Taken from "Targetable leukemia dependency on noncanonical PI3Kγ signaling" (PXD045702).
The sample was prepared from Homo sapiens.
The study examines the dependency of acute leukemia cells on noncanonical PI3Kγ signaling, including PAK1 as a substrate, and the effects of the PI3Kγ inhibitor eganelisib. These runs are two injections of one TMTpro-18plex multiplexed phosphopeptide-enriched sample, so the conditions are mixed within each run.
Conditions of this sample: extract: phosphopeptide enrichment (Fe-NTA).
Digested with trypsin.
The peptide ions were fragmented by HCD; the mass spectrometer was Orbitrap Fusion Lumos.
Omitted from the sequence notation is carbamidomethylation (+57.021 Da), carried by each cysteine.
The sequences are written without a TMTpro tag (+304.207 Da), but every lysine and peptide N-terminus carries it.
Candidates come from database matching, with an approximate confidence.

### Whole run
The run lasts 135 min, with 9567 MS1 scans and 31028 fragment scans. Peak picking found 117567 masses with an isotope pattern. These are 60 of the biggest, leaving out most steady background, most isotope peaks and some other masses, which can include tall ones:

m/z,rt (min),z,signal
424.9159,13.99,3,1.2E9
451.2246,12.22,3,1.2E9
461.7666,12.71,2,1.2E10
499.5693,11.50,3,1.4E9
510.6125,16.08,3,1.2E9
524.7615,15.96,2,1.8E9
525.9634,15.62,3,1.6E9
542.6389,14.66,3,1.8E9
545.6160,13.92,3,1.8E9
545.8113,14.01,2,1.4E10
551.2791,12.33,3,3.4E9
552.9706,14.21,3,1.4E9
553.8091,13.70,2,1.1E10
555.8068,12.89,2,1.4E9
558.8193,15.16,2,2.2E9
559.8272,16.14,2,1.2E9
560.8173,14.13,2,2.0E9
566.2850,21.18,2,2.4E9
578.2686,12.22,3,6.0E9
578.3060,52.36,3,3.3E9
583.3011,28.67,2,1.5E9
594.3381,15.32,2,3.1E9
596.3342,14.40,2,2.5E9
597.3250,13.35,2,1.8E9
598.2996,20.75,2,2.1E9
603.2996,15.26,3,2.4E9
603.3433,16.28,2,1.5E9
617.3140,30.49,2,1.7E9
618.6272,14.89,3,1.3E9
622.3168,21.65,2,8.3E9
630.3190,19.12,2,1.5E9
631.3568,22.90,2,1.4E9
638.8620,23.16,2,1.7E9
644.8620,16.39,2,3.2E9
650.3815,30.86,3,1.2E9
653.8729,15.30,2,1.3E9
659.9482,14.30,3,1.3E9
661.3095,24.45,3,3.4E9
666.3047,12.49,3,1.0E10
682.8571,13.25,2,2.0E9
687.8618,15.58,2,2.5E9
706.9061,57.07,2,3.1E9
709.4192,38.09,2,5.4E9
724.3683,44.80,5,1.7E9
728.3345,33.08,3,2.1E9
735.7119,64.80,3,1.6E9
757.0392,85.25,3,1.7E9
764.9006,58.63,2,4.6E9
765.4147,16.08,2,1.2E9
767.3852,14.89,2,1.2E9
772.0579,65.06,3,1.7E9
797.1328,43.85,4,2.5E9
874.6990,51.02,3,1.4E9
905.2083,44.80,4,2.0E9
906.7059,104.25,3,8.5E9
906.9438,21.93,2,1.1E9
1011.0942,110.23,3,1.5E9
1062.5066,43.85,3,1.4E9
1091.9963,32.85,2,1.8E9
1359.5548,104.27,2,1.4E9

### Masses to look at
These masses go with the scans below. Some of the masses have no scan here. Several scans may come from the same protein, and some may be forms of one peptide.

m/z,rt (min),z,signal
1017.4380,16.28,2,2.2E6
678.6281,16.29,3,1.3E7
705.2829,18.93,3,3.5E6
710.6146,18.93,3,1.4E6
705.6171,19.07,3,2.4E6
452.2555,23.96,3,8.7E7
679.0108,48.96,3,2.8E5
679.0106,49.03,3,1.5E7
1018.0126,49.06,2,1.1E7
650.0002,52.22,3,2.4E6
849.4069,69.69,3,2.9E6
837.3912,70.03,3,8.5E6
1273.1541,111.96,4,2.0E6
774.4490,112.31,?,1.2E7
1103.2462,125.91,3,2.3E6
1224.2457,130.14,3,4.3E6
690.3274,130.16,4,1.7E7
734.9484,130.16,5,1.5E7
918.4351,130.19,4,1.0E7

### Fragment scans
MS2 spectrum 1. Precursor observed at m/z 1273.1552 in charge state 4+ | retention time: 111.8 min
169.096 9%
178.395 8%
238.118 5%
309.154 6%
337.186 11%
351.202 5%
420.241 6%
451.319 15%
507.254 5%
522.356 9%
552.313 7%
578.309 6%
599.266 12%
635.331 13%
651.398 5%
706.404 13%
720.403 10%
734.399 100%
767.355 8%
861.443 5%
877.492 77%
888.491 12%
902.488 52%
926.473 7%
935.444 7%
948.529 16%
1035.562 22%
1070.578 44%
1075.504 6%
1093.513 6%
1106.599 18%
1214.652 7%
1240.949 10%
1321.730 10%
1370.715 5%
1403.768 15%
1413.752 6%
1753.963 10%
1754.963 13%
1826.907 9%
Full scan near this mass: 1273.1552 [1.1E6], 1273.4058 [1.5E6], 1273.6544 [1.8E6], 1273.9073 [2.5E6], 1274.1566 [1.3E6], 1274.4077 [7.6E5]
Annotation: no assignments
Ranking: no peptide assigned

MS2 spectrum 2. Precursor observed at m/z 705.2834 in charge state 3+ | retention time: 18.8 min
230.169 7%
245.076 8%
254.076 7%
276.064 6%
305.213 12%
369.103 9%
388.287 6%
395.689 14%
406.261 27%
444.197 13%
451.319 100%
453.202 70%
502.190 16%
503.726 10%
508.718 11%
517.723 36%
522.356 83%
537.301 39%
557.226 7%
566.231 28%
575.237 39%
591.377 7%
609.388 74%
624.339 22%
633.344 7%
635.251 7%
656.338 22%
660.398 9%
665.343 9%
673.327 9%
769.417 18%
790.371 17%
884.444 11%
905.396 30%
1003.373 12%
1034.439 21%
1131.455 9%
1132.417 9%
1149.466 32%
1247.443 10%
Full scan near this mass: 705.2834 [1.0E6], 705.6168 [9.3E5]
Annotation: 451.319 = y1 +K, 522.356 = y2 +A, 609.388 = y3 +S, 769.417 = y4 +C, 884.444 = y5 +D, 406.261 = b1 +T, 537.301 = b2 +M, 591.377 = y3-H2O, 1003.373 = b6-H3PO4, 1132.417 = b7-H3PO4, 1247.443 = b8-H3PO4, 245.076 = int(DE), 276.064 = int(DC), 305.213 = tag ion
Ranking:
1. TMS[Phospho]S[Phospho]DDEDCSAK 0.99
From: Integrator complex subunit 10 (INTS10, Q9NVR2)

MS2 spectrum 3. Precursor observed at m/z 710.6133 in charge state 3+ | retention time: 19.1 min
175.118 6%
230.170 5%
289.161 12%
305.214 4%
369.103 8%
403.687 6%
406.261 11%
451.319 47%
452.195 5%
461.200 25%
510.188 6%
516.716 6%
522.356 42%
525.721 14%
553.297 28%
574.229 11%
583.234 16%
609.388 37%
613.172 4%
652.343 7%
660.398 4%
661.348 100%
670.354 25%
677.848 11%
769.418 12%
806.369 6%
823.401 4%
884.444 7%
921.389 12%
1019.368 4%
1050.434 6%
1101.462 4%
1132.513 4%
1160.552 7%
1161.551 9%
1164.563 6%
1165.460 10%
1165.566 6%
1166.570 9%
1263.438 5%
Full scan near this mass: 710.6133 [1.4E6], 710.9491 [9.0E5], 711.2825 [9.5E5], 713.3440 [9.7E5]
Against scan 2, the neutral mass is about 15.99 Da heavier. The peaks in common include scan 2's b1, y1, y2, y3, y4 and y5. Shifted by that mass: scan 2's b2 to 553.297.
Annotation: 451.319 = y1 +K, 522.356 = y2 +A, 609.388 = y3 +S, 769.418 = y4 +C, 884.444 = y5 +D, 406.261 = b1 +T, 553.297 = b2 +M[Oxidation], 1019.368 = b6-H3PO4, 1263.438 = b8-H3PO4, 305.214 = tag ion
Ranking:
1. TM[Oxidation]S[Phospho]S[Phospho]DDEDCSAK 0.99
From: Integrator complex subunit 10 (INTS10, Q9NVR2)

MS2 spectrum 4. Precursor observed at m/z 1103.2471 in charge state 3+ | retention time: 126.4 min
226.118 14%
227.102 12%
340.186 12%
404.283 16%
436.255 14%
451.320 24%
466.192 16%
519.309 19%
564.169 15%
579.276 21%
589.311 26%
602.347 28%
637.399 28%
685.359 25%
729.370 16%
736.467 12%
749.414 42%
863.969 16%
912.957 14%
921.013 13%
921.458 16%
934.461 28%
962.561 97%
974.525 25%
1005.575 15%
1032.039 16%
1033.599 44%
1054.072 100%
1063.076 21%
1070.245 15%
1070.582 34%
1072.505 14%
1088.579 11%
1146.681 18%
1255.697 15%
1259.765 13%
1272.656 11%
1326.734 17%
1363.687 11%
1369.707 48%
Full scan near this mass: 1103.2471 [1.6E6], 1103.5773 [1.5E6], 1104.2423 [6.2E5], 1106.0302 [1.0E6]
Annotation: 934.461 = y8, 1272.656 = y12, 1369.707 = y13 +P, 685.359 = y13^2, 912.957 = b12^2, 1363.687 = y24-H2O^2, 589.311 = b7-H3PO4^2, 863.969 = b12-H3PO4^2, 1070.245 = p-H3PO4^3, 340.186 = int(PIE), 436.255 = int(PPAAV), 1070.582 = p-H3PO4^3 iso1
Ranking:
1. EEIFRES[Phospho]PIPIEIPPAAVPSYVPESR with an M+1 precursor 0.60
From: Roquin-1 (RC3H1, Q5TC82), if the peptide is right

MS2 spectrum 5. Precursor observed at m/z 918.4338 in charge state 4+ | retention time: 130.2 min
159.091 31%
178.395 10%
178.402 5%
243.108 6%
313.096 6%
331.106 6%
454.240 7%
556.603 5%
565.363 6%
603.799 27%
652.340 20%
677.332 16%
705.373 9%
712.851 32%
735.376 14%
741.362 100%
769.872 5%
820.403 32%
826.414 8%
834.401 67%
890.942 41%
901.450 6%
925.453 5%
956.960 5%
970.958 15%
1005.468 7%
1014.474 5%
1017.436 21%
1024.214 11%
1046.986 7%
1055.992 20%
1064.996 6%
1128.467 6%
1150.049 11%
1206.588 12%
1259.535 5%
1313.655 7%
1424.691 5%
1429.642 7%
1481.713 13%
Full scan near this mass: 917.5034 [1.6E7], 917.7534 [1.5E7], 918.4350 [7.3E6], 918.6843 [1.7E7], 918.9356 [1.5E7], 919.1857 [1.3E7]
Annotation: 454.240 = y5, 652.340 = y7 +PT, 1017.436 = y10 +PST[Phospho], 1259.535 = y12 +NQ, 1429.642 = y14 +GL, 1206.588 = b8, 603.799 = b8^2, 677.332 = b9^2 +F, 1424.691 = b10 +A, 712.851 = b10^2, 1481.713 = b11 +G, 741.362 = b11^2, 834.401 = b12^2 +W, 890.942 = b13^2 +L, 970.958 = b14^2 +C, 1014.474 = b15^2 +S, 1064.996 = b16^2 +T, 1150.049 = b18^2 +IG, 735.376 = y8-H3PO4, 1128.467 = y11-NH3, 1005.468 = b15-H2O^2, 1055.992 = b16-H2O^2, 243.108 = int(NQ), 159.091 = imm. W
Ranking:
1. RSDAEEVDFAGWLCSTIGLNQPST[Phospho]PTHAAGV 0.90
2. RSDAEEVDFAGWLCSTIGLNQPS[Phospho]TPTHAAGV 0.05
From: Dual specificity mitogen-activated protein kinase kinase 1 (MAP2K1, Q02750)

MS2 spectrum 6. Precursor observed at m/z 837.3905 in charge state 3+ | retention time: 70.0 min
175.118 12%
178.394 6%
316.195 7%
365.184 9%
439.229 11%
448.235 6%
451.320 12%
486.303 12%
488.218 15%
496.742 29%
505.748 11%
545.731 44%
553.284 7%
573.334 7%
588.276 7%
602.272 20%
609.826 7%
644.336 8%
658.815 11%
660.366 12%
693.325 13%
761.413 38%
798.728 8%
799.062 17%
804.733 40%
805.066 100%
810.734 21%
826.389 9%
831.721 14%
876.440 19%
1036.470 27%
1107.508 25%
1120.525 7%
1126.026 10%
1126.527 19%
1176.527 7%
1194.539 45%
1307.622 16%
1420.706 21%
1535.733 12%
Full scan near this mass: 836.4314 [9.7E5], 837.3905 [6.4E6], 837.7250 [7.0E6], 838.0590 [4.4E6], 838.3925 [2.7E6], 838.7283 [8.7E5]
Annotation: 175.118 = y1 +R, 486.303 = y4 +PLT, 573.334 = y5 +S, 660.366 = y6 +S, 761.413 = y7 +T, 876.440 = y8 +D, 1036.470 = y9 +C, 1107.508 = y10 +A, 1194.539 = y11 +S, 1307.622 = y12 +L, 1420.706 = y13 +L, 1535.733 = y14 +D, 365.184 = b3^2 +TRS[Phospho], 488.218 = b5^2 +MD, 545.731 = b6^2 +D, 602.272 = b7^2 +L, 658.815 = b8^2 +L, 1176.527 = y11-H2O, 316.195 = b3-H3PO4^2, 439.229 = b5-H3PO4^2, 496.742 = b6-H3PO4^2, 553.284 = b7-H3PO4^2, 609.826 = b8-H3PO4^2, 693.325 = b9-H2O^2, 826.389 = b12-H3PO4^2, 804.733 = p-H3PO4^3, 831.721 = p-NH3^3, 805.066 = p-H3PO4^3 iso1
Ranking:
1. TRS[Phospho]MDDLLSACDTSSPLTR 0.50
2. T[Phospho]RSMDDLLSACDTSSPLTR 0.45
From: Phosphatidylinositol-3,5-bisphosphate 3-phosphatase MTMR4 (MTMR4, Q9NYA4)

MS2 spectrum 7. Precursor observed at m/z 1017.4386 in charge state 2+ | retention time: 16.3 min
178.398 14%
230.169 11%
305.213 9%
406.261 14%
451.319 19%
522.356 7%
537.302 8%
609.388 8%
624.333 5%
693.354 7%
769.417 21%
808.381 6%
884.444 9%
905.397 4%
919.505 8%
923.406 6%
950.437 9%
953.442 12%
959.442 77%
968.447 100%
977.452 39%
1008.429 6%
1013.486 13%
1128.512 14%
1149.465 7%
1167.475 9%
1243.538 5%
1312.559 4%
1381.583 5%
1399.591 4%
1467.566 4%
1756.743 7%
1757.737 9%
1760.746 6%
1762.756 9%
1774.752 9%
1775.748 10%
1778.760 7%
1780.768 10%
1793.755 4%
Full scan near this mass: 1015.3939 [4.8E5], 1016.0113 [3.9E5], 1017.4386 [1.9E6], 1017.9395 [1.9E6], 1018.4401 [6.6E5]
Against scan 2, the neutral mass is about 79.97 Da lighter. Recurring here: that scan's b1, b2, y1, y2, y3, y4 and y5.
Annotation: 451.319 = y1 +K, 522.356 = y2 +A, 609.388 = y3 +S, 769.417 = y4 +C, 884.444 = y5 +D, 1013.486 = y6 +E, 1128.512 = y7 +D, 1243.538 = y8 +D, 406.261 = b1 +T, 537.302 = b2 +M, 624.333 = b3 +S, 1312.559 = y9-H3PO4, 1399.591 = y10-H3PO4, 693.354 = b4-H3PO4, 808.381 = b5-H3PO4, 923.406 = b6-H3PO4, 1167.475 = b8-H3PO4, 968.447 = p-H3PO4^2, 1008.429 = p-H2O^2, 305.213 = tag ion
Ranking:
1. TMSS[Phospho]DDEDCSAK 0.99
From: Integrator complex subunit 10 (INTS10, Q9NVR2)

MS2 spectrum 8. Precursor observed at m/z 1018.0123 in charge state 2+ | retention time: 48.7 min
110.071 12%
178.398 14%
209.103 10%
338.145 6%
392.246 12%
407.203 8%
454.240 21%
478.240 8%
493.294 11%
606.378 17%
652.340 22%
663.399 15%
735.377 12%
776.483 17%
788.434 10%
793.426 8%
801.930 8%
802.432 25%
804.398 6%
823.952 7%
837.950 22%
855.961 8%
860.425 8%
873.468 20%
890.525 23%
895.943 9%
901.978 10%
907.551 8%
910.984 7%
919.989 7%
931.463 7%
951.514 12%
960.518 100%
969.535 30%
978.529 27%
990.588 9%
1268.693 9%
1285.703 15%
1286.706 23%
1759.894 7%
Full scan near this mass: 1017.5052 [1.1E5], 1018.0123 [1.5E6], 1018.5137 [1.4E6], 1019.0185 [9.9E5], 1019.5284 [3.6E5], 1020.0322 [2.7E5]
Annotation: 454.240 = y5, 652.340 = y7 +PT, 392.246 = b1 +S, 493.294 = b2 +T, 606.378 = b3 +I, 663.399 = b4 +G, 776.483 = b5 +L, 890.525 = b6 +N, 735.377 = y8-H3PO4, 1285.703 = b10-H3PO4, 407.203 = int(PTHA), 478.240 = int(PTHAA), 110.071 = imm. H, 1286.706 = b10-H3PO4 iso1
Ranking:
1. STIGLNQPST[Phospho]PTHAAGV 0.90
2. STIGLNQPS[Phospho]TPTHAAGV 0.10
From: Dual specificity mitogen-activated protein kinase kinase 1 (MAP2K1, Q02750)

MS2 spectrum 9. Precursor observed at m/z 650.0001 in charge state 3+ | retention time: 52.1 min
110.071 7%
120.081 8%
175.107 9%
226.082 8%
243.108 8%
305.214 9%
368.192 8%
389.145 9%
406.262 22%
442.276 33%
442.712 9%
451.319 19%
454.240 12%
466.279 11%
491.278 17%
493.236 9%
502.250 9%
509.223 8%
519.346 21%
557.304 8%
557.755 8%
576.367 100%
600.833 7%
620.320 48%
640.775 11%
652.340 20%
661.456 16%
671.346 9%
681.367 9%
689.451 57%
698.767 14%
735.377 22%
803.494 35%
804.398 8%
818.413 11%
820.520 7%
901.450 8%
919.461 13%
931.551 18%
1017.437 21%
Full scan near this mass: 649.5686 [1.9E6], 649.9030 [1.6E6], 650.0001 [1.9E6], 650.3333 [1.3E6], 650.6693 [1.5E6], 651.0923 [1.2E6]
Compared with scan 8, the neutral mass is about 87.03 Da lighter. Recurring here: scan 8's y5 and y7. Moved by the same mass: that scan's b2 to 406.262 (b1 here), b3 to 519.346 (b2 here), b4 to 576.367 (b3 here), b5 to 689.451 (b4 here), b6 to 803.494 (b5 here).
Annotation: 175.107 = y2 +GV, 454.240 = y5 +HAA, 652.340 = y7 +PT, 1017.437 = y10 +PST[Phospho], 509.223 = y10^2, 406.262 = b1 +T, 519.346 = b2 +I, 576.367 = b3 +G, 689.451 = b4 +L, 803.494 = b5 +N, 931.551 = b6 +Q, 735.377 = y8-H3PO4, 368.192 = y8-H3PO4^2, 919.461 = y10-H3PO4, 661.456 = a4, 243.108 = int(NQ), 110.071 = imm. H, 305.214 = tag ion
Ranking:
1. TIGLNQPST[Phospho]PTHAAGV 0.98
From: Dual specificity mitogen-activated protein kinase kinase 1 (MAP2K1, Q02750)

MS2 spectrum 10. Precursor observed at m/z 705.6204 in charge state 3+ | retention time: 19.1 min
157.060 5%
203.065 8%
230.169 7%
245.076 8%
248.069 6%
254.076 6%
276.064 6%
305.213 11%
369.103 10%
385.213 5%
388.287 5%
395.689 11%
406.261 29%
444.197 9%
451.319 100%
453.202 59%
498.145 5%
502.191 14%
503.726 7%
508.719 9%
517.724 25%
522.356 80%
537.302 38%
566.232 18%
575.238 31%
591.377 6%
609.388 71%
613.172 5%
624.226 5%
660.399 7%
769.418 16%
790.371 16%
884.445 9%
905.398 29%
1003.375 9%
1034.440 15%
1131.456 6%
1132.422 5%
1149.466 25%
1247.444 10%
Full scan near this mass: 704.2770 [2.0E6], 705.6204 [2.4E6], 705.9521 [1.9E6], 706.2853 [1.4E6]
Annotation: 451.319 = y1 +K, 522.356 = y2 +A, 609.388 = y3 +S, 769.418 = y4 +C, 385.213 = y4^2, 884.445 = y5 +D, 406.261 = b1 +T, 537.302 = b2 +M, 591.377 = y3-H2O, 1003.375 = b6-H3PO4, 1132.422 = b7-H3PO4, 1247.444 = b8-H3PO4, 245.076 = int(DE), 248.069 = int(CS), 276.064 = int(DC), 305.213 = tag ion
Ranking:
1. TMS[Phospho]S[Phospho]DDEDCSAK with an M+1 precursor 0.99
From: Integrator complex subunit 10 (INTS10, Q9NVR2)

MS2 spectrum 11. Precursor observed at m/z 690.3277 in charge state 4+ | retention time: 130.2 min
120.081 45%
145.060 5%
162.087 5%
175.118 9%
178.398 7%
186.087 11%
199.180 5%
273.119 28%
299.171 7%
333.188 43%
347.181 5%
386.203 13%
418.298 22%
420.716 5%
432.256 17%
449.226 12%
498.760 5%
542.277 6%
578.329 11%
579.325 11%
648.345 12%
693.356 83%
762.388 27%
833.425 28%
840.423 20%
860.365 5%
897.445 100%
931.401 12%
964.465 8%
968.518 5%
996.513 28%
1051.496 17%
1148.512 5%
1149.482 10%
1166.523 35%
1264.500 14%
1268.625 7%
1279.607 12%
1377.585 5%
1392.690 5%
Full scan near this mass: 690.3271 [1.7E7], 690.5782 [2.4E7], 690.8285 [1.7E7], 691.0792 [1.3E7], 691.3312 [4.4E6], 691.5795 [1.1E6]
Annotation: 175.118 = y1 +R, 333.188 = y3 +GT, 432.256 = y4 +V, 579.325 = y5 +F, 860.365 = y7 +NS[Phospho], 931.401 = y8 +A, 1149.482 = y10 +SM, 1264.500 = y11 +D, 1377.585 = y12 +I, 418.298 = b1 +L, 578.329 = b2 +C, 693.356 = b3 +D, 840.423 = b4 +F, 897.445 = b5 +G, 996.513 = b6 +V, 1268.625 = b9 +SGQ, 648.345 = y6-H3PO4, 762.388 = y7-H3PO4, 833.425 = y8-H3PO4, 964.465 = y9-H3PO4, 1051.496 = y10-H3PO4, 1166.523 = y11-H3PO4, 1279.607 = y12-H3PO4, 1392.690 = y13-H3PO4, 968.518 = a6, 145.060 = int(SG), 186.087 = int(GQ), 273.119 = int(SGQ), 299.171 = int(GQL), 386.203 = int(SGQL), 120.081 = imm. F
Ranking:
1. LCDFGVSGQLIDSMANS[Phospho]FVGTR 0.99
From: Dual specificity mitogen-activated protein kinase kinase 1 (MAP2K1, Q02750) (or a close relative)

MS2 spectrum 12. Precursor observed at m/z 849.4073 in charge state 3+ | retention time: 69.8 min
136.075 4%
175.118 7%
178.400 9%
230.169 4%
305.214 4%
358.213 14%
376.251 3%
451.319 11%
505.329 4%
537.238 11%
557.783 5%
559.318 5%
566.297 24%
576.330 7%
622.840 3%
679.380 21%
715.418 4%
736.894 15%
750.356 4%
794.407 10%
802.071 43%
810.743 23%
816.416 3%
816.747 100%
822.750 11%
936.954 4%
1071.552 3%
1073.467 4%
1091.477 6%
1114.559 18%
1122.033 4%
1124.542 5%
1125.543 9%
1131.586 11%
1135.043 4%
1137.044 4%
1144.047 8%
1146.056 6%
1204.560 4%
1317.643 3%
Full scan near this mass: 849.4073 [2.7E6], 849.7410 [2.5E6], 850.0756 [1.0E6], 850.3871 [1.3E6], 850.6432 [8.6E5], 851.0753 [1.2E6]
Annotation: 175.118 = y1 +R, 559.318 = y5, 715.418 = y6 +R, 358.213 = y6^2, 1131.586 = y10, 566.297 = y10^2, 622.840 = y11^2 +I, 679.380 = y12^2 +L, 736.894 = y13^2 +D, 794.407 = y14^2 +D, 376.251 = b1 +A, 576.330 = b3 +AE, 1114.559 = y10-NH3, 557.783 = y10-NH3^2, 936.954 = y17-H3PO4^2, 1091.477 = b8-H3PO4, 1204.560 = b9-H3PO4, 1317.643 = b10-H3PO4, 816.747 = p-H3PO4^3, 305.214 = tag ion
Ranking:
1. AAETS[Phospho]DDDLIPFGDRPTVSR 0.65
2. AAET[Phospho]SDDDLIPFGDRPTVSR 0.35
From: Roquin-1 (RC3H1, Q5TC82)

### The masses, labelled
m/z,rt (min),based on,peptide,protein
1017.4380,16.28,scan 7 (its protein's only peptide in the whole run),TMSS[Phospho]DDEDCSAK,INTS10 (rests on one peptide)
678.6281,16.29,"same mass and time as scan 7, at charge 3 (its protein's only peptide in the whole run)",TMSS[Phospho]DDEDCSAK,INTS10 (rests on one peptide)
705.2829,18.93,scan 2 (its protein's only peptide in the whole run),TMS[Phospho]S[Phospho]DDEDCSAK,INTS10 (rests on one peptide)
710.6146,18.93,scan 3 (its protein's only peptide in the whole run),TM[Oxidation]S[Phospho]S[Phospho]DDEDCSAK,INTS10 (rests on one peptide)
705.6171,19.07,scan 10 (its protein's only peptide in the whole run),TMS[Phospho]S[Phospho]DDEDCSAK with an M+1 precursor,INTS10 (rests on one peptide)
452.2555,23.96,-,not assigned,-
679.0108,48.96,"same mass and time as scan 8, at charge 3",STIGLNQPST[Phospho]PTHAAGV (site uncertain),MAP2K1
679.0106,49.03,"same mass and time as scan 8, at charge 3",STIGLNQPST[Phospho]PTHAAGV (site uncertain),MAP2K1
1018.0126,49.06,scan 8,STIGLNQPST[Phospho]PTHAAGV (site uncertain),MAP2K1
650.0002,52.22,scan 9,TIGLNQPST[Phospho]PTHAAGV,MAP2K1
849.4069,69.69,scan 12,AAETS[Phospho]DDDLIPFGDRPTVSR (site uncertain),RC3H1
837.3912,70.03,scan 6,TRS[Phospho]MDDLLSACDTSSPLTR (site uncertain),MTMR4
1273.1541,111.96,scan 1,not assigned,-
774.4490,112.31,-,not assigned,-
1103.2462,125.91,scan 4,EEIFRES[Phospho]PIPIEIPPAAVPSYVPESR with an M+1 precursor (uncertain),"RC3H1, if the peptide is right"
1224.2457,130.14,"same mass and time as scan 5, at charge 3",RSDAEEVDFAGWLCSTIGLNQPST[Phospho]PTHAAGV (site uncertain),MAP2K1
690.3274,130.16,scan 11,LCDFGVSGQLIDSMANS[Phospho]FVGTR,MAP2K1 (or a close relative)
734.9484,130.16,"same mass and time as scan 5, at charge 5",RSDAEEVDFAGWLCSTIGLNQPST[Phospho]PTHAAGV (site uncertain),MAP2K1
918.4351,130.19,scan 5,RSDAEEVDFAGWLCSTIGLNQPST[Phospho]PTHAAGV (site uncertain),MAP2K1

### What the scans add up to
- Scans 5, 8, 9 and 11: 4 peptides of Dual specificity mitogen-activated protein kinase kinase 1 (MAP2K1, Q02750). These scans cover residues 206-227 and 363-393 of its 393 residues. 1 of the peptides could also come from a close relative.